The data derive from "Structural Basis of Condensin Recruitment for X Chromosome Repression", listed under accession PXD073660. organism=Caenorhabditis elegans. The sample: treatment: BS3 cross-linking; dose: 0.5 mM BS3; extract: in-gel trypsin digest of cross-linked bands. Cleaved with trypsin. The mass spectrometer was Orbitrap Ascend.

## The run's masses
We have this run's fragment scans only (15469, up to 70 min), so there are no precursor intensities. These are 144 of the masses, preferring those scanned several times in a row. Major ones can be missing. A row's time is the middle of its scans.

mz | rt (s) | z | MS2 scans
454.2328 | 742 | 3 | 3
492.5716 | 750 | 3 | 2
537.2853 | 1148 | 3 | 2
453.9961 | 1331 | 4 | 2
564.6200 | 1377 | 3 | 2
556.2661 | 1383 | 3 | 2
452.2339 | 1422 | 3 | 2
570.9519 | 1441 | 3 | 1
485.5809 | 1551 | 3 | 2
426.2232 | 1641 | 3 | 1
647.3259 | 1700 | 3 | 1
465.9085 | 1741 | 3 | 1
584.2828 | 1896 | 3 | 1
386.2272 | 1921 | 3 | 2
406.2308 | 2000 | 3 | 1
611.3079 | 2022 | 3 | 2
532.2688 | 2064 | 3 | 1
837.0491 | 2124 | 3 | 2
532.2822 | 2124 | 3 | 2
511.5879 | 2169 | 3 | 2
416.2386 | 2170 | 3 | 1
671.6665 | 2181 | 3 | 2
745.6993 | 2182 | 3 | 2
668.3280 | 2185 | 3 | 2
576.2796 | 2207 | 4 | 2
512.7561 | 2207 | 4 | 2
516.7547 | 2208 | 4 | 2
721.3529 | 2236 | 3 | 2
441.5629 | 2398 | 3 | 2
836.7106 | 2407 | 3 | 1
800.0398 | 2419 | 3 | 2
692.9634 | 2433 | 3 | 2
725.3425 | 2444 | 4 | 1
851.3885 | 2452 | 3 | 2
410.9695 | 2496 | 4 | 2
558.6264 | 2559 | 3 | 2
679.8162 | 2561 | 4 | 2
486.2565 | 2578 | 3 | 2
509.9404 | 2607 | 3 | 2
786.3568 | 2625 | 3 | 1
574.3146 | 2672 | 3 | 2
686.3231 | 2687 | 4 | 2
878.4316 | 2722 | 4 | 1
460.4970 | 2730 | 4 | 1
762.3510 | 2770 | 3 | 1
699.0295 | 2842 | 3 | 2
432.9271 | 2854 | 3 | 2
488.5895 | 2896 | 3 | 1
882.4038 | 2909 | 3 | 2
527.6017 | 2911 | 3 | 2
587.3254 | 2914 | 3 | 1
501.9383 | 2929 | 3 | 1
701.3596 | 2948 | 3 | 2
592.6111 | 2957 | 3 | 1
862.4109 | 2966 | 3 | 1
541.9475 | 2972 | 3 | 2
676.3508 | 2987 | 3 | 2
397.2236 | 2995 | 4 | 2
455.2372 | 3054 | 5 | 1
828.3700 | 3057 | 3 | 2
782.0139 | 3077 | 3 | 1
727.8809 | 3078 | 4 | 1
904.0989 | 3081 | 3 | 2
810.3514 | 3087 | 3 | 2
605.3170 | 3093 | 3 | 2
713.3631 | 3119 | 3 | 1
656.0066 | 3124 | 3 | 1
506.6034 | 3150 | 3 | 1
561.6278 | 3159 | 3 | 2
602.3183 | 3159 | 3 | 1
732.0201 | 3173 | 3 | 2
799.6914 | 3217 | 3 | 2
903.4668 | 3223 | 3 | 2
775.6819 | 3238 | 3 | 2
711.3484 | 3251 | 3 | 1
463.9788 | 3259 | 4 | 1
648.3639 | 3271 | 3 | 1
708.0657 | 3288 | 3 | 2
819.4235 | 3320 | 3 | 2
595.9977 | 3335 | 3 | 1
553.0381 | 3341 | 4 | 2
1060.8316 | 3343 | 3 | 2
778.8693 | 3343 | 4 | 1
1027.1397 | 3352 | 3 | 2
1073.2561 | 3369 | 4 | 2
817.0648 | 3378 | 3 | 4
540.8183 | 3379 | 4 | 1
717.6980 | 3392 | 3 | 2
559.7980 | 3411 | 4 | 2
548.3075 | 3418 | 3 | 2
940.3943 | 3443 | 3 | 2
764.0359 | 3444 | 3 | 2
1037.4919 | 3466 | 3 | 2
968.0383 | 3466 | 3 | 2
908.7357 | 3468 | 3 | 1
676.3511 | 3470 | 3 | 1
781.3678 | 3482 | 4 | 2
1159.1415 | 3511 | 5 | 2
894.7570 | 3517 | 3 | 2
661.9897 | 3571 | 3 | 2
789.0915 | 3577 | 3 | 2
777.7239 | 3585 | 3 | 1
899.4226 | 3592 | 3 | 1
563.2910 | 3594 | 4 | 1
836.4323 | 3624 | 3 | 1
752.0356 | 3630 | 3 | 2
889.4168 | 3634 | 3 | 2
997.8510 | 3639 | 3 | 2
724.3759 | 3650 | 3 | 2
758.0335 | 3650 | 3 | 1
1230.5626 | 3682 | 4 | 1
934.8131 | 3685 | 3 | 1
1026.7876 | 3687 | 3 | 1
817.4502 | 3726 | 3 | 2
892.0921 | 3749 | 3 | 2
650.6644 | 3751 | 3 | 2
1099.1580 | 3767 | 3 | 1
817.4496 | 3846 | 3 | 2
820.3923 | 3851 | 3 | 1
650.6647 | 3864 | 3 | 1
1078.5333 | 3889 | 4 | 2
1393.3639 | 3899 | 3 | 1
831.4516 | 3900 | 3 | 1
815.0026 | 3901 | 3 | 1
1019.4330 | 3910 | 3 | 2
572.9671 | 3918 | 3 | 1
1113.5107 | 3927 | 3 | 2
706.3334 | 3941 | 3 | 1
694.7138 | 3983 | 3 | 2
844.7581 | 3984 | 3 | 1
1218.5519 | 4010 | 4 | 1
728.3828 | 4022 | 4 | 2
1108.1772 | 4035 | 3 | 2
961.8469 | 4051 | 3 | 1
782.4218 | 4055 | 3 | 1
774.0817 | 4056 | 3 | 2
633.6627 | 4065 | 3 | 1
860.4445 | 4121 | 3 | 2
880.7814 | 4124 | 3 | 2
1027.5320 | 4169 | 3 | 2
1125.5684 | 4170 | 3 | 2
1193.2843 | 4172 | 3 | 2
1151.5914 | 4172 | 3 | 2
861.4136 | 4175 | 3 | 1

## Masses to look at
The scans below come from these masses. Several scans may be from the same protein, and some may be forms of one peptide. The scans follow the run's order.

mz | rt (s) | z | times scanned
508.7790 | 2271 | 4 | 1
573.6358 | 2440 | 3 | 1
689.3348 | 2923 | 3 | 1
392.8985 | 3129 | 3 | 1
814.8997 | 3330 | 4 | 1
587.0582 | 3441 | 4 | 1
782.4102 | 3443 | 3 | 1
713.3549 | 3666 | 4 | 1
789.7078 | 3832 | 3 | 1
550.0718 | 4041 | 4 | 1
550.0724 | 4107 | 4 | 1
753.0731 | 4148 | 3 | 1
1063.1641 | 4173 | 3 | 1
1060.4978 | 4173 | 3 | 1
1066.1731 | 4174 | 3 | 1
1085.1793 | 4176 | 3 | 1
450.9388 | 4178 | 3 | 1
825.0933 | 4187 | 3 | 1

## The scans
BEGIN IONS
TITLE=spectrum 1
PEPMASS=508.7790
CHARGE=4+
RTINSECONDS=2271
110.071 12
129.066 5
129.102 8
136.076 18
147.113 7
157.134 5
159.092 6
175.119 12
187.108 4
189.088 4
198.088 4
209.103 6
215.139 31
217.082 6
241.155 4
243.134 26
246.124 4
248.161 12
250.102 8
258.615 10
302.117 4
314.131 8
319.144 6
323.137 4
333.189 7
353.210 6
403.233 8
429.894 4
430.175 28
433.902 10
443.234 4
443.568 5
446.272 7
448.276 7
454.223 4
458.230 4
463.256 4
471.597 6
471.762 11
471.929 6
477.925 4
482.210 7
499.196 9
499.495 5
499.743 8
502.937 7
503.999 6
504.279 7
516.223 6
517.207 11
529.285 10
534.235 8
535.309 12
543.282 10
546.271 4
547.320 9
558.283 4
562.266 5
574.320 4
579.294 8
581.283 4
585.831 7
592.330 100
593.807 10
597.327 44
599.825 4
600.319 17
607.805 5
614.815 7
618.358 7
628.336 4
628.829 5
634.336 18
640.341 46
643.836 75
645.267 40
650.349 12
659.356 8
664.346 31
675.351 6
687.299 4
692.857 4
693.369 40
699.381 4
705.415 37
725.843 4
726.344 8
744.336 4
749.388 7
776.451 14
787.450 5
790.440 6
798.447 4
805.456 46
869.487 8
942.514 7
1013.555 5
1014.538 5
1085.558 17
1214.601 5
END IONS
Peptide: IESEGLRKEDVAIGSSITK (confidence 99%)
From: Condensin complex subunit 1 (dpy-28, Q9U2M1)
Assignments: 129.102 is y1-H2O; 147.113 is y1; 215.139 is a2; 243.134 is b2; 248.161 is y2; 353.210 is y7 2+; 443.234 is b12 3+; 443.568 is b12 3+ isotope; 448.276 is y4; 504.279 is precursor-H2O 4+; 535.309 is y5; 574.320 is y6-H2O; 579.294 is b10 2+; 592.330 is y6; 597.327 is y17 3+; 628.829 is b11 2+; 640.341 is y18 3+; 664.346 is b12 2+; 705.415 is y7; 776.451 is y8; 787.450 is y15 2+

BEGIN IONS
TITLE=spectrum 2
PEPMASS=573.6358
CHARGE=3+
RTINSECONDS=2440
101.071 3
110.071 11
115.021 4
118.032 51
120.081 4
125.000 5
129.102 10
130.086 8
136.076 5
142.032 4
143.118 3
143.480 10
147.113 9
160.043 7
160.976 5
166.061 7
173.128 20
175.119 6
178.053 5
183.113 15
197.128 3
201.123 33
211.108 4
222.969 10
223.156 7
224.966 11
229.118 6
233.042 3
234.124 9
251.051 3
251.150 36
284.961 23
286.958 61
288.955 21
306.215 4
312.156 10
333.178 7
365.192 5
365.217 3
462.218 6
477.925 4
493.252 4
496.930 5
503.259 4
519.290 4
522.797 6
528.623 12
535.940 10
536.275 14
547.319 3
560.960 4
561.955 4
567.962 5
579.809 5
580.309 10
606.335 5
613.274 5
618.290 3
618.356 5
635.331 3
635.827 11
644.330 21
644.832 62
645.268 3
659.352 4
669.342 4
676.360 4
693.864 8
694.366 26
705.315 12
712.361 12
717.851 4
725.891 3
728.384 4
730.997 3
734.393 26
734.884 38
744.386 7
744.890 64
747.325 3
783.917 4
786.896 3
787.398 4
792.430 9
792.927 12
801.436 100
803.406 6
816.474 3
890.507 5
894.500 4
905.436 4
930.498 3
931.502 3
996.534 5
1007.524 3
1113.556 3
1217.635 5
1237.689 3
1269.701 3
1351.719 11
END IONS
Peptide: LHTRYVSK(ac)MVDAEK (confidence 35%) / other (confidence 65%)
From: Condensin complex subunit 1 (dpy-28, Q9U2M1), if the peptide is right
Assignments: 110.071 is imm H; 129.102 is y1-H2O; 130.086 is y1-NH3; 136.076 is imm Y; 143.118 is imm K(ac); 147.113 is y1; 223.156 is a2; 251.150 is b2; 462.218 is y4; 535.940 is y13 3+; 536.275 is y13 3+ isotope; 567.962 is precursor-NH3 3+; 579.809 is b9 2+; 734.884 is y12 2+; 786.896 is b13 2+; 787.398 is b13 2+ isotope; 803.406 is y13 2+

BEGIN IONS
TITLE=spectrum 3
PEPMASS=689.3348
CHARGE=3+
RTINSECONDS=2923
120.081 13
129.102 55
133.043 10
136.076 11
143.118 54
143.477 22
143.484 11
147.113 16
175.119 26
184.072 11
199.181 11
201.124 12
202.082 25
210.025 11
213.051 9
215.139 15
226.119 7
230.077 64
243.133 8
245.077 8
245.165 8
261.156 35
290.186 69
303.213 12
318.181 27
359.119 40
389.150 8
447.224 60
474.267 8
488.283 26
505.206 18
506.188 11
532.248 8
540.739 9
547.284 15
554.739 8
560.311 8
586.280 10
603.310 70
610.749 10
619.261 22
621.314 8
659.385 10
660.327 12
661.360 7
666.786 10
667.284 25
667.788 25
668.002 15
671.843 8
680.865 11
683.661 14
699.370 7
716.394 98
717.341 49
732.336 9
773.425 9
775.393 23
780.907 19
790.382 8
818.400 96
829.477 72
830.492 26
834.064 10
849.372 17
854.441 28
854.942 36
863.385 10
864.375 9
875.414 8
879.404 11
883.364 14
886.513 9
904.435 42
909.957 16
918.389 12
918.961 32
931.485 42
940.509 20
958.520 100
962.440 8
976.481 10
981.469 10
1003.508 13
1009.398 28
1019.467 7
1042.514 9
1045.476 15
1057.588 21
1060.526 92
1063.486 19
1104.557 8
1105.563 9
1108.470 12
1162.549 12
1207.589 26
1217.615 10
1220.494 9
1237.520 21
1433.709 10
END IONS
Peptide: NDEFKSQC(cam)VELIDNINK (confidence 99%)
From: Condensin complex subunit 1 (dpy-28, Q9U2M1)
Assignments: 120.081 is imm F; 129.102 is y1-H2O; 133.043 is imm C(cam); 147.113 is y1; 202.082 is a2; 213.051 is b2-NH3; 215.139 is internal EL-CO; 230.077 is b2; 243.133 is internal EL; 245.077 is internal DE; 261.156 is y2; 359.119 is b3; 389.150 is internal C(cam)VE; 488.283 is y4; 505.206 is b8 2+; 506.188 is b4; 554.739 is b9 2+; 586.280 is y5-NH3; 603.310 is y5; 610.749 is b10-NH3 2+; 619.261 is b10 2+; 667.284 is b11-NH3 2+; 667.788 is b11-NH3 2+ isotope; 683.661 is precursor-NH3 3+; 699.370 is y6-NH3; 716.394 is y6; 780.907 is y13 2+; 829.477 is y7; 849.372 is b7; 854.441 is y14 2+; 854.942 is y14 2+ isotope; 909.957 is y15-H2O 2+; 918.961 is y15 2+; 940.509 is y8-H2O; 958.520 is y8; 976.481 is y16 2+; 1009.398 is b8; 1057.588 is y9; 1108.470 is b9; 1217.615 is y10; 1220.494 is b10-NH3; 1237.520 is b10

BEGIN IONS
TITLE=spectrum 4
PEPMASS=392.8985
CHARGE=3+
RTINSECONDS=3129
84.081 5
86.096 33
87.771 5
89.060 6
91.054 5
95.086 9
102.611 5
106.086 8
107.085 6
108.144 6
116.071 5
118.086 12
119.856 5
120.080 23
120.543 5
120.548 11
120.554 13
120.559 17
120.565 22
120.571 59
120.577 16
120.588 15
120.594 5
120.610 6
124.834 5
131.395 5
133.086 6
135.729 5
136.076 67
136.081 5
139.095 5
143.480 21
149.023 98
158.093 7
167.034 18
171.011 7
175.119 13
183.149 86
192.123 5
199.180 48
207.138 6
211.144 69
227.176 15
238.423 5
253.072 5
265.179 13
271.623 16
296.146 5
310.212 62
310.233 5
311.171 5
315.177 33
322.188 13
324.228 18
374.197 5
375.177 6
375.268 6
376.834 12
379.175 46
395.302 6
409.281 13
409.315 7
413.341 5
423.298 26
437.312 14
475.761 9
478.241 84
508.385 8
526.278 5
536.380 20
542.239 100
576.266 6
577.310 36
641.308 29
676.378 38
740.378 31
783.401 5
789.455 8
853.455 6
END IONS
Peptide: LLPIVVYGM(ox)R (confidence 99%)
From: Condensin complex subunit 1 (dpy-28, Q9U2M1)
Assignments: 86.096 is imm L/I; 136.076 is imm Y; 158.093 is y1-NH3; 175.119 is y1; 199.180 is a2; 227.176 is b2; 271.623 is y4 2+; 310.212 is internal PIV; 315.177 is y3-CH4SO; 324.228 is b3; 379.175 is y3; 409.281 is internal PIVV; 409.315 is a4; 423.298 is internal LPIV; 437.312 is b4; 475.761 is y8 2+; 478.241 is y4-CH4SO; 508.385 is a5; 536.380 is b5; 542.239 is y4; 577.310 is y5-CH4SO; 641.308 is y5; 676.378 is y6-CH4SO; 740.378 is y6; 853.455 is y7

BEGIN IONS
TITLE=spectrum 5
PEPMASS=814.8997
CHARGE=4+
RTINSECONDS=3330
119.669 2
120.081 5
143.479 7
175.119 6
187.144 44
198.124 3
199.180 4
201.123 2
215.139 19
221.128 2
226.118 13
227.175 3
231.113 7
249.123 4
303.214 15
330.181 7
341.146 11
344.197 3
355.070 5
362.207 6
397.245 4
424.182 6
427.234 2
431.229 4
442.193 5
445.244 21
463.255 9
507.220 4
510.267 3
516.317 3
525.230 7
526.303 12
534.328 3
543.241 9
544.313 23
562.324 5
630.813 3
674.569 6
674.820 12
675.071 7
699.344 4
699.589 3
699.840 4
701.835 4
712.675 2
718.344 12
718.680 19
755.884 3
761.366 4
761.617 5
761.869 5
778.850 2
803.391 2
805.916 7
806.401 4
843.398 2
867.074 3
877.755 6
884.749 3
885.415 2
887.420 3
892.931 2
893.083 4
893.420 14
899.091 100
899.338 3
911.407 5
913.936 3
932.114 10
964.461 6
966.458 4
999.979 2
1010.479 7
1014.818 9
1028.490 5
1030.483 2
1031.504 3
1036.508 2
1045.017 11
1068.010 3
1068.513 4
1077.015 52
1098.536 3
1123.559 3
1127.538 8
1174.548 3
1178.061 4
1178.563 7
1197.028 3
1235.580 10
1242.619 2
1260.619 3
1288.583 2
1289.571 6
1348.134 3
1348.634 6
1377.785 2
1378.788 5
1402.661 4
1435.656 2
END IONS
Peptide: TIFTVPQDTTPGATSNDLHHLVSVM(ox)C(cam)DKR (confidence 99%)
From: Condensin complex subunit 1 (dpy-28, Q9U2M1)
Assignments: 120.081 is imm F; 175.119 is y1; 187.144 is a2; 198.124 is internal PQ-CO; 201.123 is internal TV; 215.139 is b2; 221.128 is internal FT-CO; 226.118 is internal PQ; 231.113 is internal FT-H2O; 249.123 is internal FT; 303.214 is y2; 341.146 is internal PQD; 344.197 is b3-H2O; 362.207 is b3; 442.193 is internal PQDT; 445.244 is b4-H2O; 463.255 is b4; 534.328 is a5; 543.241 is internal PQDTT; 544.313 is b5-H2O; 562.324 is b5; 630.813 is y10 2+; 699.344 is y11 2+; 699.840 is y11 2+ isotope; 718.344 is y19 3+; 718.680 is y19 3+ isotope; 755.884 is y12 2+; 761.366 is y27 4+; 761.617 is y27 4+ isotope; 761.869 is y27 4+ 2nd isotope; 899.091 is y24 3+; 911.407 is y7; 913.936 is y15 2+; 932.114 is y25 3+; 964.461 is y16 2+; 999.979 is y17 2+; 1010.479 is y8; 1014.818 is y27 3+; 1028.490 is y18 2+; 1045.017 is y19-CH4SO 2+; 1068.010 is y19-H2O 2+; 1068.513 is y19-H2O 2+ isotope; 1077.015 is y19 2+; 1123.559 is y9; 1127.538 is y20 2+; 1178.061 is y21 2+; 1178.563 is y21 2+ isotope; 1235.580 is y22 2+; 1242.619 is y10-H2O; 1260.619 is y10; 1348.134 is y24 2+; 1348.634 is y24 2+ isotope

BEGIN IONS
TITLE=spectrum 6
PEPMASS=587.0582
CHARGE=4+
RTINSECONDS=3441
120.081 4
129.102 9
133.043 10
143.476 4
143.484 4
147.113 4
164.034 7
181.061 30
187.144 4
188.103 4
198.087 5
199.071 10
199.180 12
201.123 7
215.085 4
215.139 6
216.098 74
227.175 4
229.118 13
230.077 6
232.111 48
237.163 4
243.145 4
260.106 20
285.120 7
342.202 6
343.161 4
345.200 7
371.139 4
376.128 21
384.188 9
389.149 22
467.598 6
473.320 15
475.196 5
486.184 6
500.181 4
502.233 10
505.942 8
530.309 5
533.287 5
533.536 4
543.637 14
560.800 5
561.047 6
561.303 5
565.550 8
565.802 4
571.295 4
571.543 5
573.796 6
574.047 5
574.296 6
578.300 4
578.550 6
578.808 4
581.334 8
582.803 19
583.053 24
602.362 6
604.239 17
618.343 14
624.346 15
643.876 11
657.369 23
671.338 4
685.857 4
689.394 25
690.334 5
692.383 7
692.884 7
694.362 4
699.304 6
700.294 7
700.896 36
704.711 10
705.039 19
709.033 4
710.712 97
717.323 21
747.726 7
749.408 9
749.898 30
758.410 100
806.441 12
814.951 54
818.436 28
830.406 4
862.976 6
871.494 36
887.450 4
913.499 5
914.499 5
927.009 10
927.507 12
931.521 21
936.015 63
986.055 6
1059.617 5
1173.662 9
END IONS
Peptide: SQC(cam)VELIDNINKIESEGLRK (confidence 99%)
From: Condensin complex subunit 1 (dpy-28, Q9U2M1)
Assignments: 129.102 is y1-H2O; 133.043 is imm C(cam); 147.113 is y1; 188.103 is a2; 198.087 is b2-H2O; 199.071 is b2-NH3; 199.180 is internal LI-CO; 201.123 is internal VE-CO; 216.098 is b2; 227.175 is internal LI; 229.118 is internal VE; 230.077 is internal DN; 232.111 is internal C(cam)V-CO; 237.163 is y4 2+; 243.145 is internal NK; 260.106 is internal C(cam)V; 342.202 is internal VEL; 343.161 is internal IDN; 345.200 is y6 2+; 371.139 is internal C(cam)VE-H2O; 376.128 is b3; 389.149 is internal C(cam)VE; 467.598 is y12 3+; 473.320 is y4; 475.196 is b4; 502.233 is internal C(cam)VEL; 505.942 is y13 3+; 530.309 is y9 2+; 533.287 is y18 4+; 533.536 is y18 4+ isotope; 543.637 is y14 3+; 581.334 is y15 3+; 582.803 is precursor-NH3 4+; 583.053 is precursor-NH3 4+ isotope; 602.362 is y5; 604.239 is b5; 624.346 is y16 3+; 643.876 is y11 2+; 657.369 is y17 3+; 689.394 is y6; 692.383 is y12-NH3 2+; 692.884 is y12-NH3 2+ isotope; 700.294 is b6-NH3; 700.896 is y12 2+; 710.712 is y18 3+; 717.323 is b6; 749.408 is y13-H2O 2+; 749.898 is y13-NH3 2+; 758.410 is y13 2+; 806.441 is y14-NH3 2+; 814.951 is y14 2+; 818.436 is y7; 830.406 is b7; 862.976 is y15-NH3 2+; 871.494 is y15 2+; 914.499 is y8-NH3; 927.009 is y16-H2O 2+; 927.507 is y16-NH3 2+; 931.521 is y8; 936.015 is y16 2+; 1059.617 is y9; 1173.662 is y10

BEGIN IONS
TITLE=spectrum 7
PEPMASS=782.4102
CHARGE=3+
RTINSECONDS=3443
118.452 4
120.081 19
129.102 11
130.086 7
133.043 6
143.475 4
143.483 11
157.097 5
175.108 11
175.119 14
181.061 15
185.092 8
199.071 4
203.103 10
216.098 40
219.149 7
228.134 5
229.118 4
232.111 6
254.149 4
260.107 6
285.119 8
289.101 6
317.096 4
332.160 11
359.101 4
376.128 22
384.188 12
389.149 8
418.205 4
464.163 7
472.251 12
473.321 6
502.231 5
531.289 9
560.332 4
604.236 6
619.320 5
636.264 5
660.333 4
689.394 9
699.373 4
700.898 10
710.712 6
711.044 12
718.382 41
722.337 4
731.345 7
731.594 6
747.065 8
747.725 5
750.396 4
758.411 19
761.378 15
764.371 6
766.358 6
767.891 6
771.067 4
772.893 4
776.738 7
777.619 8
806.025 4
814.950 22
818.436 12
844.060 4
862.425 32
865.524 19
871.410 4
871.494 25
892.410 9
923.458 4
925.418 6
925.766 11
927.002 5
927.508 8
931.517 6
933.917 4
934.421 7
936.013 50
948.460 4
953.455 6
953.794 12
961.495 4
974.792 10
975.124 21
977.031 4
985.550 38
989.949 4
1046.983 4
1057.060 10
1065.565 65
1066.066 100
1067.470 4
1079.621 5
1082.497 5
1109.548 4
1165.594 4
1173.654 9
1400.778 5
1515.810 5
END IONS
The same neutral mass as scan 6, in a different charge state and at about the same time. The peaks in common include scan 6's y8, y10, y12 2+, y13 2+, y14 2+, y15 2+, y16 2+ and y18 3+.
Peptide: SQC(cam)VELIDNINKIESEGLRK (confidence 99%)
From: Condensin complex subunit 1 (dpy-28, Q9U2M1)
Assignments: 129.102 is y1-H2O; 130.086 is y1-NH3; 133.043 is imm C(cam); 199.071 is b2-NH3; 216.098 is b2; 359.101 is b3-NH3; 376.128 is b3; 389.149 is internal C(cam)VE; 473.321 is y4; 502.231 is internal C(cam)VEL; 604.236 is b5; 689.394 is y6; 700.898 is y12 2+; 710.712 is y18 3+; 711.044 is y18 3+ isotope; 758.411 is y13 2+; 776.738 is precursor-NH3 3+; 814.950 is y14 2+; 818.436 is y7; 871.494 is y15 2+; 927.002 is y16-H2O 2+; 927.508 is y16-NH3 2+; 931.517 is y8; 936.013 is y16 2+; 977.031 is y17-NH3 2+; 985.550 is y17 2+; 1057.060 is y18-NH3 2+; 1065.565 is y18 2+; 1066.066 is y18 2+ isotope; 1173.654 is y10; 1400.778 is y12; 1515.810 is y13

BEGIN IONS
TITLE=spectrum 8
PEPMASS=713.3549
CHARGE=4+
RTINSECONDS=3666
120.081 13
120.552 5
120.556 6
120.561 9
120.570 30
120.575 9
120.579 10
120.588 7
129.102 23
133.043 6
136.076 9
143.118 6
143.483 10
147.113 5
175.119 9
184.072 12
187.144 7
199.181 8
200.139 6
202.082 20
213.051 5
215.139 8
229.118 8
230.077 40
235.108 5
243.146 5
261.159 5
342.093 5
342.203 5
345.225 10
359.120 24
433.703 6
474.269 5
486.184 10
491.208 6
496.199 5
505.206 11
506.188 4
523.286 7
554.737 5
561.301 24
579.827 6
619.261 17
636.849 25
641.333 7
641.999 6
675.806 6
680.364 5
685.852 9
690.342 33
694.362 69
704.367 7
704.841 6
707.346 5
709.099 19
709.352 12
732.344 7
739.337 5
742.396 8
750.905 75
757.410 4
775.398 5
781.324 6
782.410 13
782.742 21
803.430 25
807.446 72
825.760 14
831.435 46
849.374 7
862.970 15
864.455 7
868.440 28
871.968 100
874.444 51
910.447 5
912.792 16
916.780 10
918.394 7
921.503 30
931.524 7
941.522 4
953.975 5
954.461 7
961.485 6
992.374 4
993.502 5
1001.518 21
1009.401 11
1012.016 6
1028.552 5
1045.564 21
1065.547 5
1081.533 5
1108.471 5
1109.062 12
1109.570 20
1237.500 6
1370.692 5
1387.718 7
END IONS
Relative to scan 3, this peptide measures about 784.41 Da heavier. Recurring here: scan 3's b3, b4, b7, b8, b8 2+, b9, b9 2+ and b10 2+. Shifted by that mass: scan 3's y1 to 931.524 (y8 here), y2 to 1045.564 (y9 here), y5 to 1387.718 (y12 here).
Peptide: NDEFKSQC(cam)VELIDNINKIESEGLR (confidence 99%)
From: Condensin complex subunit 1 (dpy-28, Q9U2M1)
Assignments: 120.081 is imm F; 133.043 is imm C(cam); 175.119 is y1; 202.082 is a2; 213.051 is b2-NH3; 229.118 is internal VE; 230.077 is b2; 243.146 is internal NK; 342.093 is b3-NH3; 342.203 is internal VEL; 345.225 is y3; 359.120 is b3; 474.269 is y4; 496.199 is b8-H2O 2+; 505.206 is b8 2+; 506.188 is b4; 523.286 is y9 2+; 554.737 is b9 2+; 561.301 is y5; 579.827 is y10 2+; 619.261 is b10 2+; 636.849 is y11 2+; 675.806 is b11 2+; 685.852 is y12-NH3 2+; 690.342 is y6; 694.362 is y12 2+; 709.099 is precursor-NH3 4+; 709.352 is precursor-NH3 4+ isotope; 732.344 is b12 2+; 742.396 is y13-NH3 2+; 750.905 is y13 2+; 782.410 is y20 3+; 782.742 is y20 3+ isotope; 803.430 is y7; 807.446 is y14 2+; 831.435 is y21 3+; 849.374 is b7; 862.970 is y15-H2O 2+; 871.968 is y15 2+; 874.444 is y22 3+; 912.792 is y23 3+; 921.503 is y16 2+; 931.524 is y8; 992.374 is b8-NH3; 1001.518 is y17 2+; 1009.401 is b8; 1045.564 is y9; 1065.547 is y18 2+; 1108.471 is b9; 1109.062 is y19 2+; 1109.570 is y19 2+ isotope; 1370.692 is y12-NH3; 1387.718 is y12

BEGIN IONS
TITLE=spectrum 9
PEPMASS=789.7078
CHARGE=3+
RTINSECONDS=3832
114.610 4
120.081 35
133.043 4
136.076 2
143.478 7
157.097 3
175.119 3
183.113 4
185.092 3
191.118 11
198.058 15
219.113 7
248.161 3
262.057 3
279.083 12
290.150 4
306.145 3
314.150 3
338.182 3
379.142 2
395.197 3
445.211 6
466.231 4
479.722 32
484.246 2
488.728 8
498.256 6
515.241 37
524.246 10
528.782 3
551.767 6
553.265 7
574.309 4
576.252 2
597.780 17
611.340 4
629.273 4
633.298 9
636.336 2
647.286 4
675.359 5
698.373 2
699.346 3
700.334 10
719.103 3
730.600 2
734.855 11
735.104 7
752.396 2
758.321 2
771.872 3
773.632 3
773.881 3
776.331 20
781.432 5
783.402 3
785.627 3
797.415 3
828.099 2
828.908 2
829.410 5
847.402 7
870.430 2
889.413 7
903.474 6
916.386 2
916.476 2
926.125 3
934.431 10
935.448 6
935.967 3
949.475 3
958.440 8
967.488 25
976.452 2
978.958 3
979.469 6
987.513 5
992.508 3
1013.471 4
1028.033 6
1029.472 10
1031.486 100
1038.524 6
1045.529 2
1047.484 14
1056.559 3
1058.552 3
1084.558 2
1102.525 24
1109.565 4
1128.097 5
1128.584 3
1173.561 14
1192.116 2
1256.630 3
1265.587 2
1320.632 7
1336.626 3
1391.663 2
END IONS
Peptide: M(ox)MPLSAEISAFAAPSFFSAM(ox)TK (confidence 70%) / MM(ox)PLSAEISAFAAPSFFSAM(ox)TK (confidence 25%)
The fragments leave the site open.
From: Condensin complex subunit 1 (dpy-28, Q9U2M1)
Assignments for the first candidate: 120.081 is imm F; 157.097 is internal PS-CO; 185.092 is internal PS; 191.118 is internal AF-CO; 219.113 is internal AF; 248.161 is y2; 279.083 is b2; 290.150 is internal AFA; 306.145 is internal SAF; 395.197 is y3; 466.231 is y4; 498.256 is internal PLSAE; 551.767 is y10 2+; 553.265 is y5; 576.252 is b5; 611.340 is internal PLSAEI; 629.273 is b6-H2O; 636.336 is y6-CH4SO; 647.286 is b6; 700.334 is y6; 758.321 is b7-H2O; 776.331 is b7; 783.402 is y7-CH4SO; 847.402 is y7; 870.430 is y8-CH4SO; 889.413 is b8; 934.431 is y8; 958.440 is b9-H2O; 967.488 is y9-CH4SO; 976.452 is b9; 1013.471 is y9-H2O; 1029.472 is b10-H2O; 1031.486 is y9; 1038.524 is y10-CH4SO; 1047.484 is b10; 1102.525 is y10; 1109.565 is y11-CH4SO; 1173.561 is y11; 1256.630 is y12-CH4SO; 1265.587 is b12; 1320.632 is y12; 1336.626 is b13; 1391.663 is y13

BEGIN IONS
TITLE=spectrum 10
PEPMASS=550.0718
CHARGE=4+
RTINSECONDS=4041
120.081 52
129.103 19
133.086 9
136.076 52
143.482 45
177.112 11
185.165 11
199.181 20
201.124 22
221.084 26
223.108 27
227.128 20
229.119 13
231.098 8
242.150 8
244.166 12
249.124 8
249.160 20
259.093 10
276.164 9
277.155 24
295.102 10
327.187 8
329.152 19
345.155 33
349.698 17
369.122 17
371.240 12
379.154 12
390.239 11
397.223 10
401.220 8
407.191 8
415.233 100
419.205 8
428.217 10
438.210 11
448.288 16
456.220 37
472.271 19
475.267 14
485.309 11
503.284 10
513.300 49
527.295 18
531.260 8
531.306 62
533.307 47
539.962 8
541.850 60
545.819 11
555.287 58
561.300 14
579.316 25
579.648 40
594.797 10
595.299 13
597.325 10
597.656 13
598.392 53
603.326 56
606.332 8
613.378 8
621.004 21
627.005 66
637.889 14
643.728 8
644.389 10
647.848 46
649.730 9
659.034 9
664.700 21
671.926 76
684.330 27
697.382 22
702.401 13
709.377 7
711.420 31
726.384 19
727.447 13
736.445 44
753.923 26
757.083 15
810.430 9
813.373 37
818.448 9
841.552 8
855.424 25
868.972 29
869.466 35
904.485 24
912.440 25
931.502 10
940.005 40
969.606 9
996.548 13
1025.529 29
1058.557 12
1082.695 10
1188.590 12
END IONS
Peptide: SYKTVFEFLIQLLKDKPK (confidence 99%)
From: Condensin complex subunit 1 (dpy-28, Q9U2M1)
Assignments: 120.081 is imm F; 129.103 is y1-H2O; 136.076 is imm Y; 223.108 is a2; 244.166 is y2; 428.217 is b7 2+; 448.288 is y11 3+; 485.309 is y8 2+; 503.284 is internal EFLI; 541.850 is y9 2+; 545.819 is precursor-NH3 4+; 561.300 is b5-H2O; 579.316 is b5; 598.392 is y10 2+; 649.730 is y16 3+; 671.926 is y11 2+; 726.384 is b6; 727.447 is y12-H2O 2+; 736.445 is y12 2+; 841.552 is y7; 855.424 is b7; 969.606 is y8; 1082.695 is y9
Likely also present: DRPSVEEVIYLLAATELVHVDSDKNKVPR, charge 6, m/z 549.63; its peaks: 371.240 is y3; 456.220 is b4; 555.287 is b5; 613.378 is y5; 684.330 is b6; 813.373 is b7; 912.440 is b8; 1025.529 is b9; 1058.557 is y9; 1188.590 is b10

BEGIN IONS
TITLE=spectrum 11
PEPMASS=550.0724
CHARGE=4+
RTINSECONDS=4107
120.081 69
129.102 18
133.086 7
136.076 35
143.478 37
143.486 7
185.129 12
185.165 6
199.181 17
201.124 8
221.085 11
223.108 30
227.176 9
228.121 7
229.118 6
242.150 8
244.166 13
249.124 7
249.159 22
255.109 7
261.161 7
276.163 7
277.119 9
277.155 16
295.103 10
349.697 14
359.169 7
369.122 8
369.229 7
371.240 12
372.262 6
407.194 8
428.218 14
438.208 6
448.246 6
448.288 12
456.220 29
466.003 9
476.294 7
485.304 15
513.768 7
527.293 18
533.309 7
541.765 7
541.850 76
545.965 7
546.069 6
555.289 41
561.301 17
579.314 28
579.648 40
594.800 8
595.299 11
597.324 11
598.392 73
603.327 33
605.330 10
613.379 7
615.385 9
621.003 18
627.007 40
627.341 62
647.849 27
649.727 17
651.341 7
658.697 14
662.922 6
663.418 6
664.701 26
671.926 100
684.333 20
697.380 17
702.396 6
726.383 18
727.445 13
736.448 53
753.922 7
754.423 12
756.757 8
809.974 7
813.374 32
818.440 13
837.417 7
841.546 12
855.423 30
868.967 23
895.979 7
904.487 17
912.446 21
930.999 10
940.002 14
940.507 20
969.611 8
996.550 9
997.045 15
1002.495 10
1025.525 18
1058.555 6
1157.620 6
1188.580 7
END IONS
Same precursor as scan 10. Shared peaks include scan 10's y8, y8 2+, y9 2+, y10 2+, y11 2+, y11 3+, y12 2+ and y16 3+.
Peptide: SYKTVFEFLIQLLKDKPK (confidence 99%)
From: Condensin complex subunit 1 (dpy-28, Q9U2M1)
Assignments: 120.081 is imm F; 129.102 is y1-H2O; 136.076 is imm Y; 199.181 is internal LI-CO; 201.124 is internal TV; 223.108 is a2; 227.176 is internal LI; 242.150 is internal IQ; 244.166 is y2; 249.124 is internal FE-CO; 261.161 is internal FL; 277.119 is internal FE; 372.262 is y3; 428.218 is b7 2+; 448.288 is y11 3+; 485.304 is y8 2+; 541.850 is y9 2+; 561.301 is b5-H2O; 579.314 is b5; 598.392 is y10 2+; 615.385 is y5; 649.727 is y16 3+; 662.922 is y11-H2O 2+; 663.418 is y11-NH3 2+; 671.926 is y11 2+; 726.383 is b6; 727.445 is y12-H2O 2+; 736.448 is y12 2+; 837.417 is b7-H2O; 841.546 is y7; 855.423 is b7; 969.611 is y8; 1002.495 is b8

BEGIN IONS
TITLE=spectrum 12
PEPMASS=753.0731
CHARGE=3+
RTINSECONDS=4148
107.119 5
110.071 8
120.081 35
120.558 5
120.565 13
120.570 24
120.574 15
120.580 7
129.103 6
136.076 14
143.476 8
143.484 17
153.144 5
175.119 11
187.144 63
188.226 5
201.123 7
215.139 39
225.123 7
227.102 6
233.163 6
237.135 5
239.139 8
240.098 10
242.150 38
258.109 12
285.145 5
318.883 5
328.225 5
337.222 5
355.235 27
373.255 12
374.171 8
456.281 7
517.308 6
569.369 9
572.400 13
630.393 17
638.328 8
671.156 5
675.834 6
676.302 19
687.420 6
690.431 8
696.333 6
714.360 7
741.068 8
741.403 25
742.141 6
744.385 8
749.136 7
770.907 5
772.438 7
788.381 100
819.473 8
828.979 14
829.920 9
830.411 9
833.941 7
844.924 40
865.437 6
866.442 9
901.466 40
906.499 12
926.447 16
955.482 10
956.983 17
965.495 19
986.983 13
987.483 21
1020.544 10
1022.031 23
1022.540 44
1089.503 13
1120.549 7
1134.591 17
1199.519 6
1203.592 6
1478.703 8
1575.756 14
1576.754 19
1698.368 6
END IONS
Peptide: TIIQLLPEFLYHLSNGNER (confidence 99%)
From: Condensin complex subunit 1 (dpy-28, Q9U2M1)
Assignments: 110.071 is imm H; 120.081 is imm F; 136.076 is imm Y; 175.119 is y1; 187.144 is a2; 201.123 is internal LS; 215.139 is b2; 227.102 is internal PE; 242.150 is internal IQ; 328.225 is b3; 355.235 is internal IIQ; 374.171 is internal PEF; 456.281 is b4; 569.369 is b5; 676.302 is y6; 788.381 is y13 2+; 844.924 is y14 2+; 901.466 is y15 2+; 926.447 is y8; 956.983 is y16-NH3 2+; 965.495 is y16 2+; 1022.031 is y17 2+; 1022.540 is y17 2+ isotope; 1089.503 is y9; 1478.703 is y12; 1575.756 is y13; 1576.754 is y13 isotope

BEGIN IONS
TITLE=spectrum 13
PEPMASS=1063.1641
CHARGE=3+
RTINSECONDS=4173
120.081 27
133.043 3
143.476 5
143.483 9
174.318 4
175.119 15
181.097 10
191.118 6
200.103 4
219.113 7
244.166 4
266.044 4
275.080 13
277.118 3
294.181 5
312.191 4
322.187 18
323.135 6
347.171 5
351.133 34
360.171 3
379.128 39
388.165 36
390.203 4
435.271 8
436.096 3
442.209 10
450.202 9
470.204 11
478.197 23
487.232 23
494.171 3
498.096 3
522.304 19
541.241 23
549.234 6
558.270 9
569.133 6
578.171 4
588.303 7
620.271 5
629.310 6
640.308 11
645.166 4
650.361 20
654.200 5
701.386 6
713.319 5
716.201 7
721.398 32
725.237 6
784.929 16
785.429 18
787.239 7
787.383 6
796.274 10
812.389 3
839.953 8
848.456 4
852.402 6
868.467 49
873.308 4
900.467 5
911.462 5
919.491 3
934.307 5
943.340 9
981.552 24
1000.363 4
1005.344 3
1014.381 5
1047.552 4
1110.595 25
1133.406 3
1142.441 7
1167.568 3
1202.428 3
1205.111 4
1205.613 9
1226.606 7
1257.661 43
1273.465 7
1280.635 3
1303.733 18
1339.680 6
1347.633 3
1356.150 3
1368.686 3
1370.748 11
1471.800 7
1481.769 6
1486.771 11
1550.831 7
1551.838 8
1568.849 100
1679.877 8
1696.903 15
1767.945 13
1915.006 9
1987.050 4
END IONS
Peptide: C(triox)NLVAAC(cam)C(cam)DFAFAQPTLFELFAQSLFR (confidence 90%)
From: Condensin complex subunit 1 (dpy-28, Q9U2M1)
Assignments: 120.081 is imm F; 133.043 is imm C(cam); 175.119 is y1; 191.118 is internal FA-CO; 200.103 is internal AQ; 219.113 is internal FA; 266.044 is b2; 277.118 is internal FE; 294.181 is internal PTL-H2O; 312.191 is internal PTL; 322.187 is y2; 347.171 is internal FAQ; 351.133 is a3; 379.128 is b3; 390.203 is internal LFE; 435.271 is y3; 436.096 is internal C(cam)C(cam)D; 450.202 is a4; 478.197 is b4; 494.171 is internal C(cam)DFA; 522.304 is y4; 549.234 is b5; 588.303 is internal PTLFE; 620.271 is b6; 650.361 is y5; 701.386 is internal PTLFEL; 721.398 is y6; 784.929 is y13 2+; 785.429 is y13 2+ isotope; 839.953 is y14-H2O 2+; 868.467 is y7; 981.552 is y8; 1110.595 is y9; 1202.428 is b10; 1257.661 is y10; 1273.465 is b11; 1370.748 is y11; 1471.800 is y12; 1550.831 is y13-H2O; 1551.838 is y13-H2O isotope; 1568.849 is y13; 1679.877 is y14-NH3; 1696.903 is y14; 1767.945 is y15; 1915.006 is y16

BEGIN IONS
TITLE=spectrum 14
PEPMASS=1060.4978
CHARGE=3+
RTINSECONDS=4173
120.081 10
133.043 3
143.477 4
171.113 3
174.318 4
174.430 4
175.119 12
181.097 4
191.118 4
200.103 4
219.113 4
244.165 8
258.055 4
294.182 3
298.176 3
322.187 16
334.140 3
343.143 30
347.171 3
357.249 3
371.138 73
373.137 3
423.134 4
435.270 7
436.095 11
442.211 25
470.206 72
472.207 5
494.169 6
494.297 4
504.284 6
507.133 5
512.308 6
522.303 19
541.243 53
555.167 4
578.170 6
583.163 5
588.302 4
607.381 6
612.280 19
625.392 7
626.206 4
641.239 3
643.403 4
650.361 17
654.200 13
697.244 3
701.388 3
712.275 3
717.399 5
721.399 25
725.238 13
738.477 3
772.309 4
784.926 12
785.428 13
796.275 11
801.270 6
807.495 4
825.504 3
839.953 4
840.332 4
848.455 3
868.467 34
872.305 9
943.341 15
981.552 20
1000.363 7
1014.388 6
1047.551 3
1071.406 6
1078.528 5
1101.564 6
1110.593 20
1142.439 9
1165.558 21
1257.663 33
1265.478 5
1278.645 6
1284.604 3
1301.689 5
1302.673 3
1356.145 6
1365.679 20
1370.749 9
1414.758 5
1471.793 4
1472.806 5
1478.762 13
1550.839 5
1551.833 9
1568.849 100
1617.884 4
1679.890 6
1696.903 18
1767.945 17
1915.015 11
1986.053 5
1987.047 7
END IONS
Compared with scan 13, this peptide measures about 8.00 Da lighter. Recurring here: that scan's y10, y11, y12, y13, y13 2+, y14, y15 and y16. Moved by the same mass: that scan's b3 to 371.138, b4 to 470.206, b5 to 541.243, b6 to 612.280, b11 to 1265.478.
Peptide: C(cam)N(-nh3)LVAAC(cam)C(cam)DFAFAQPTLFELFAQSLFR (confidence 75%) / other (confidence 25%)
From: Condensin complex subunit 1 (dpy-28, Q9U2M1), if the peptide is right
Assignments: 120.081 is imm F; 133.043 is a1; 171.113 is internal VA; 175.119 is y1; 191.118 is internal FA-CO; 200.103 is internal AQ; 219.113 is internal FA; 258.055 is b2; 322.187 is y2; 334.140 is internal DFA; 343.143 is a3; 347.171 is internal FAQ; 371.138 is b3; 423.134 is internal C(cam)DF; 435.270 is y3; 436.095 is internal C(cam)C(cam)D; 442.211 is a4; 470.206 is b4; 494.169 is internal C(cam)DFA; 507.133 is internal AC(cam)C(cam)D; 522.303 is y4; 541.243 is b5; 583.163 is internal C(cam)C(cam)DF; 588.302 is internal PTLFE; 612.280 is b6; 650.361 is y5; 701.388 is internal PTLFEL; 721.399 is y6; 772.309 is b7; 784.926 is y13 2+; 785.428 is y13 2+ isotope; 839.953 is y14-H2O 2+; 868.467 is y7; 981.552 is y8; 1110.593 is y9; 1257.663 is y10; 1265.478 is b11; 1284.604 is y21 2+; 1370.749 is y11; 1471.793 is y12; 1472.806 is y12 isotope; 1550.839 is y13-H2O; 1551.833 is y13-NH3; 1568.849 is y13; 1679.890 is y14-NH3; 1696.903 is y14; 1767.945 is y15; 1915.015 is y16; 1986.053 is y17; 1987.047 is y17 isotope

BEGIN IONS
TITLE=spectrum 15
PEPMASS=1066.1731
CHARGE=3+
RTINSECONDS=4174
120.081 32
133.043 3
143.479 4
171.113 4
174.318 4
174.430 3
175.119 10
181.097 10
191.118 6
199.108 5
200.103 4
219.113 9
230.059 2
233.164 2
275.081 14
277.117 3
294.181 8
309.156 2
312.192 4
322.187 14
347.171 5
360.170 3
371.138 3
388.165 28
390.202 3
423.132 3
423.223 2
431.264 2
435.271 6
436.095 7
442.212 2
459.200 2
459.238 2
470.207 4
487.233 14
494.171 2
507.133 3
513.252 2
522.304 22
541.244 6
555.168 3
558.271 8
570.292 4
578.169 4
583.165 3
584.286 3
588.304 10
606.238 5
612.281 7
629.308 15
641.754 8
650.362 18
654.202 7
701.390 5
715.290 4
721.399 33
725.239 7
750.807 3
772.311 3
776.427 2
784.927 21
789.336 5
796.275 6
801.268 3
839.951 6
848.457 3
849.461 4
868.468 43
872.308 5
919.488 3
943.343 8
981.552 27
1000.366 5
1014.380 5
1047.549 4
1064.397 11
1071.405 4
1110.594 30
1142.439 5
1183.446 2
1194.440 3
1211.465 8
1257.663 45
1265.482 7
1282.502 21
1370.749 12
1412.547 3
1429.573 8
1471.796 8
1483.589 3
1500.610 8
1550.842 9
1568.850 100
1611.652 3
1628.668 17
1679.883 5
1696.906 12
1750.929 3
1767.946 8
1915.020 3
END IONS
Compared with scan 13, this peptide measures about 9.03 Da heavier. Recurring here: that scan's y10, y11, y12, y13, y13 2+, y14, y15 and y16. Shifted by that mass: scan 13's b3 to 388.165, b4 to 487.233, b5 to 558.271, b6 to 629.308, b10 to 1211.465.
Peptide: C(cam)NLVAAC(cam)C(cam)DFAFAQPTLFELFAQSLFR (confidence 99%)
From: Condensin complex subunit 1 (dpy-28, Q9U2M1)
Assignments: 120.081 is imm F; 133.043 is a1; 171.113 is internal VA; 175.119 is y1; 181.097 is internal PT-H2O; 191.118 is internal FA-CO; 199.108 is internal PT; 200.103 is internal AQ; 219.113 is internal FA; 275.081 is b2; 277.117 is internal FE; 294.181 is internal PTL-H2O; 312.192 is internal PTL; 322.187 is y2; 347.171 is internal FAQ; 360.170 is a3; 371.138 is b3-NH3; 388.165 is b3; 390.202 is internal LFE; 423.132 is internal C(cam)DF; 435.271 is y3; 436.095 is internal C(cam)C(cam)D; 459.238 is a4; 470.207 is b4-NH3; 487.233 is b4; 494.171 is internal C(cam)DFA; 507.133 is internal AC(cam)C(cam)D; 522.304 is y4; 541.244 is b5-NH3; 558.271 is b5; 583.165 is internal C(cam)C(cam)DF; 588.304 is internal PTLFE; 612.281 is b6-NH3; 629.308 is b6; 650.362 is y5; 701.390 is internal PTLFEL; 721.399 is y6; 772.311 is b7-NH3; 784.927 is y13 2+; 789.336 is b7; 839.951 is y14-H2O 2+; 868.468 is y7; 981.552 is y8; 1064.397 is b9; 1110.594 is y9; 1194.440 is b10-NH3; 1211.465 is b10; 1257.663 is y10; 1265.482 is b11-NH3; 1282.502 is b11; 1370.749 is y11; 1412.547 is b12-NH3; 1429.573 is b12; 1471.796 is y12; 1483.589 is b13-NH3; 1500.610 is b13; 1550.842 is y13-H2O; 1568.850 is y13; 1611.652 is b14-NH3; 1628.668 is b14; 1679.883 is y14-NH3; 1696.906 is y14; 1750.929 is y15-NH3; 1767.946 is y15; 1915.020 is y16

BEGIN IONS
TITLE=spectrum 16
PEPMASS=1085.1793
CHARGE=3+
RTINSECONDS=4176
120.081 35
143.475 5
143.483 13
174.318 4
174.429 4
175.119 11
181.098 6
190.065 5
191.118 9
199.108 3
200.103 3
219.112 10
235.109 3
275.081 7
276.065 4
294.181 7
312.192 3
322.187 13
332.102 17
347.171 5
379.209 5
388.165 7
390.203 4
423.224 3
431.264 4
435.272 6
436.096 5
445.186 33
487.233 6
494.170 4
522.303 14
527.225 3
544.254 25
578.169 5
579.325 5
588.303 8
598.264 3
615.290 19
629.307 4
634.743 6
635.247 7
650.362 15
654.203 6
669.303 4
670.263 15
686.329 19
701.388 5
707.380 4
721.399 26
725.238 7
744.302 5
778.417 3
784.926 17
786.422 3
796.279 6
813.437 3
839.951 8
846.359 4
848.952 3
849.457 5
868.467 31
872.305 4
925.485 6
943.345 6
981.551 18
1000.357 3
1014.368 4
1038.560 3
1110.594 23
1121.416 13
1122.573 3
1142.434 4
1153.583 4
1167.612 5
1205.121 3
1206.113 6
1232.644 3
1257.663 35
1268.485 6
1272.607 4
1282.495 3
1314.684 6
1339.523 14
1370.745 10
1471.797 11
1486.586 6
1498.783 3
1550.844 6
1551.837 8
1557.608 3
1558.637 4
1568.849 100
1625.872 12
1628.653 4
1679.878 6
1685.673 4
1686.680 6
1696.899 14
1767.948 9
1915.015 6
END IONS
Compared with scan 15, the neutral mass is about 57.02 Da heavier. The peaks in common include scan 15's y10, y11, y12, y13, y13 2+, y14, y15 and y16. Shifted by that mass: scan 15's b2 to 332.102, b3 to 445.186, b4 to 544.254, b5 to 615.290, b6 to 686.329.
Peptide: (cam)-C(cam)NLVAAC(cam)C(cam)DFAFAQPTLFELFAQSLFR (confidence 65%) / other (confidence 35%)
From: Condensin complex subunit 1 (dpy-28, Q9U2M1), if the peptide is right
Assignments: 120.081 is imm F; 175.119 is y1; 181.098 is internal PT-H2O; 190.065 is a1; 191.118 is internal FA-CO; 199.108 is internal PT; 200.103 is internal AQ; 219.112 is internal FA; 276.065 is internal C(cam)D; 294.181 is internal PTL-H2O; 312.192 is internal PTL; 322.187 is y2; 332.102 is b2; 347.171 is internal FAQ; 390.203 is internal LFE; 435.272 is y3; 436.096 is internal C(cam)C(cam)D; 445.186 is b3; 494.170 is internal C(cam)DFA; 522.303 is y4; 527.225 is b4-NH3; 544.254 is b4; 588.303 is internal PTLFE; 598.264 is b5-NH3; 615.290 is b5; 650.362 is y5; 669.303 is b6-NH3; 686.329 is b6; 701.388 is internal PTLFEL; 721.399 is y6; 784.926 is y13 2+; 839.951 is y14-H2O 2+; 846.359 is b7; 848.952 is y14 2+; 849.457 is y14 2+ isotope; 868.467 is y7; 981.551 is y8; 1110.594 is y9; 1121.416 is b9; 1257.663 is y10; 1268.485 is b10; 1339.523 is b11; 1370.745 is y11; 1471.797 is y12; 1486.586 is b12; 1550.844 is y13-H2O; 1551.837 is y13-H2O isotope; 1568.849 is y13; 1679.878 is y14-NH3; 1685.673 is b14; 1686.680 is b14 isotope; 1696.899 is y14; 1767.948 is y15; 1915.015 is y16

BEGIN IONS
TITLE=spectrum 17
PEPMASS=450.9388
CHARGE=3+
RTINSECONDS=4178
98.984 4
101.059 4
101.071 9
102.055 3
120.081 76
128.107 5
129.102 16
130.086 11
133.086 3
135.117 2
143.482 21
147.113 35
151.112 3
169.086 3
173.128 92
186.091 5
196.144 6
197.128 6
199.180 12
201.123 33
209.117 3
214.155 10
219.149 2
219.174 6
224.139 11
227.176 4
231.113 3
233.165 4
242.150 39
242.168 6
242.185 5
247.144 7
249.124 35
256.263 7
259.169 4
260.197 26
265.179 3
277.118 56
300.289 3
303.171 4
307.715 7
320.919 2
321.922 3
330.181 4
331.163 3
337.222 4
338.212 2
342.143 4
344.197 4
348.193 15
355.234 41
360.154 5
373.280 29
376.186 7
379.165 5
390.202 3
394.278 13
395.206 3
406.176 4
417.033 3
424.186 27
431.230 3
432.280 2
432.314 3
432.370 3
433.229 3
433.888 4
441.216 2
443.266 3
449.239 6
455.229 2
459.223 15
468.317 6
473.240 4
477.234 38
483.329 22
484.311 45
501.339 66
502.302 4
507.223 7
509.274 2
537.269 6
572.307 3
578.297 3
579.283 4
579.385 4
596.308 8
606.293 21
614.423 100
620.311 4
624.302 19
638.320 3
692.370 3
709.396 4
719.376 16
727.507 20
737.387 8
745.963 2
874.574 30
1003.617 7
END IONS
Peptide: TVFEFLIQLLK (confidence 99%)
From: Condensin complex subunit 1 (dpy-28, Q9U2M1)
Assignments: 101.071 is imm Q; 102.055 is imm E; 120.081 is imm F; 129.102 is y1-H2O; 130.086 is y1-NH3; 147.113 is y1; 173.128 is a2; 199.180 is internal LI-CO; 201.123 is b2; 214.155 is internal IQ-CO; 219.149 is internal VF-CO; 227.176 is internal LI; 242.150 is internal IQ; 242.185 is y2-H2O; 247.144 is internal VF; 249.124 is internal FE-CO; 260.197 is y2; 277.118 is internal FE; 307.715 is y5 2+; 330.181 is b3-H2O; 348.193 is b3; 355.234 is internal LIQ; 373.280 is y3; 376.186 is internal VFE; 390.202 is internal EFL; 406.176 is internal FEF-H2O; 424.186 is internal FEF; 449.239 is a4; 459.223 is b4-H2O; 468.317 is internal LIQL; 477.234 is b4; 483.329 is y4-H2O; 484.311 is y4-NH3; 501.339 is y4; 502.302 is internal FLIQ; 537.269 is internal FEFL; 596.308 is a5; 606.293 is b5-H2O; 614.423 is y5; 624.302 is b5; 709.396 is a6; 719.376 is b6-H2O; 727.507 is y6; 737.387 is b6; 874.574 is y7; 1003.617 is y8

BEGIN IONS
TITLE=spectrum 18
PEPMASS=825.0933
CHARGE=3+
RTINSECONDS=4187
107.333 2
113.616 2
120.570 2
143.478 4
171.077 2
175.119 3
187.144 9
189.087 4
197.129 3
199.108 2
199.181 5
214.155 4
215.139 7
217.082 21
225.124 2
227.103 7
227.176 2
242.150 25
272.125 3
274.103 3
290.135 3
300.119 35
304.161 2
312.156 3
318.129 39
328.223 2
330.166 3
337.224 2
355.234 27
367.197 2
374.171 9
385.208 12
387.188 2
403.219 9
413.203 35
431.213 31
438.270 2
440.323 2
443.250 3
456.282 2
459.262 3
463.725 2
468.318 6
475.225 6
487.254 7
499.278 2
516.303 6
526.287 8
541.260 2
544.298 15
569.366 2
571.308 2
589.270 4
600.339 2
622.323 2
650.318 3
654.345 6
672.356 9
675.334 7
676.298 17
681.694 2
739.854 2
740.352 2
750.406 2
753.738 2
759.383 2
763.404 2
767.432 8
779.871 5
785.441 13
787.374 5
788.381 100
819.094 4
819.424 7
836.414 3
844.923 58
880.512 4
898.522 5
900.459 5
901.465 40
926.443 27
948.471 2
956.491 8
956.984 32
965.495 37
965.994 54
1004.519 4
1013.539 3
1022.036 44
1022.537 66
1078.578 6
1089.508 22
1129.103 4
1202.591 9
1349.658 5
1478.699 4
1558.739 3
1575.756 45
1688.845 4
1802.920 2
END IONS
Against scan 12, the neutral mass is about 216.06 Da heavier. Recurring here: that scan's y9, y12, y13, y13 2+, y14 2+, y15 2+, y16 2+ and y17 2+. Moved by the same mass: that scan's b3 to 544.298 (b5 here), b4 to 672.356 (b6 here), b5 to 785.441 (b7 here).
Peptide: TDTIIQLLPEFLYHLSNGNER (confidence 99%)
From: Condensin complex subunit 1 (dpy-28, Q9U2M1)
Assignments: 175.119 is y1; 187.144 is internal TI-CO; 189.087 is a2; 197.129 is internal TI-H2O; 199.108 is internal PE-CO; 199.181 is internal II-CO; 214.155 is internal IQ-CO; 215.139 is internal TI; 217.082 is b2; 227.103 is internal PE; 227.176 is internal II; 242.150 is internal IQ; 290.135 is a3; 300.119 is b3-H2O; 304.161 is y2; 312.156 is internal DTI-H2O; 318.129 is b3; 328.223 is internal TII; 330.166 is internal DTI; 355.234 is internal IIQ; 374.171 is internal PEF; 403.219 is a4; 413.203 is b4-H2O; 431.213 is b4; 443.250 is internal DTII; 456.282 is internal TIIQ; 463.725 is y8 2+; 468.318 is internal IIQL; 475.225 is y4; 487.254 is internal LPEF; 516.303 is a5; 526.287 is b5-H2O; 544.298 is b5; 589.270 is y5; 650.318 is internal PEFLY; 654.345 is b6-H2O; 672.356 is b6; 675.334 is y11 2+; 676.298 is y6; 739.854 is y12 2+; 740.352 is y12 2+ isotope; 767.432 is b7-H2O; 779.871 is y13-NH3 2+; 785.441 is b7; 787.374 is internal PEFLYH; 788.381 is y13 2+; 819.094 is precursor-H2O 3+; 819.424 is precursor-NH3 3+; 836.414 is y14-NH3 2+; 844.923 is y14 2+; 880.512 is b8-H2O; 898.522 is b8; 901.465 is y15 2+; 926.443 is y8; 956.491 is y16-H2O 2+; 956.984 is y16-NH3 2+; 965.495 is y16 2+; 965.994 is y16 2+ isotope; 1022.036 is y17 2+; 1022.537 is y17 2+ isotope; 1078.578 is y18 2+; 1089.508 is y9; 1129.103 is y19 2+; 1202.591 is y10; 1349.658 is y11; 1478.699 is y12; 1558.739 is y13-NH3; 1575.756 is y13; 1688.845 is y14

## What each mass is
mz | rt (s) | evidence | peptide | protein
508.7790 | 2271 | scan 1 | IESEGLRKEDVAIGSSITK | dpy-28
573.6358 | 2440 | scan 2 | LHTRYVSK(ac)MVDAEK (only a guess) | dpy-28, if the peptide is right
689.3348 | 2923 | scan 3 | NDEFKSQC(cam)VELIDNINK | dpy-28
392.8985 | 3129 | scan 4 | LLPIVVYGM(ox)R | dpy-28
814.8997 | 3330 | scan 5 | TIFTVPQDTTPGATSNDLHHLVSVM(ox)C(cam)DKR | dpy-28
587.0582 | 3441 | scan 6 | SQC(cam)VELIDNINKIESEGLRK | dpy-28
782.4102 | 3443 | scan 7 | SQC(cam)VELIDNINKIESEGLRK | dpy-28
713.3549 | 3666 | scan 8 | NDEFKSQC(cam)VELIDNINKIESEGLR | dpy-28
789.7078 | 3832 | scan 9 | M(ox)MPLSAEISAFAAPSFFSAM(ox)TK (site uncertain) | dpy-28
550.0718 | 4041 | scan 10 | SYKTVFEFLIQLLKDKPK | dpy-28
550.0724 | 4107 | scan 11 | SYKTVFEFLIQLLKDKPK | dpy-28
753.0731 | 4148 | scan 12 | TIIQLLPEFLYHLSNGNER | dpy-28
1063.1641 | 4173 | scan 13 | C(triox)NLVAAC(cam)C(cam)DFAFAQPTLFELFAQSLFR | dpy-28
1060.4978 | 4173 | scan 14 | C(cam)N(-nh3)LVAAC(cam)C(cam)DFAFAQPTLFELFAQSLFR (uncertain) | dpy-28, if the peptide is right
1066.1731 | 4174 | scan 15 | C(cam)NLVAAC(cam)C(cam)DFAFAQPTLFELFAQSLFR | dpy-28
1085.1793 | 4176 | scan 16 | (cam)-C(cam)NLVAAC(cam)C(cam)DFAFAQPTLFELFAQSLFR (uncertain) | dpy-28, if the peptide is right
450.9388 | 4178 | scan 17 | TVFEFLIQLLK | dpy-28
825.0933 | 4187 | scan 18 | TDTIIQLLPEFLYHLSNGNER | dpy-28

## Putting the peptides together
- Scans 1, 3, 4, 5, 6, 7, 8, 9, 10, 11, 12, 13, 15, 17 and 18: 12 peptides of Condensin complex subunit 1 (dpy-28, Q9U2M1). These scans cover residues 1085-1113, 1124-1133, 1152-1173, 1181-1207, 1268-1288, 1293-1310 and 1388-1423 of its 1499 residues. Scans 2, 14 and 16 may belong here too.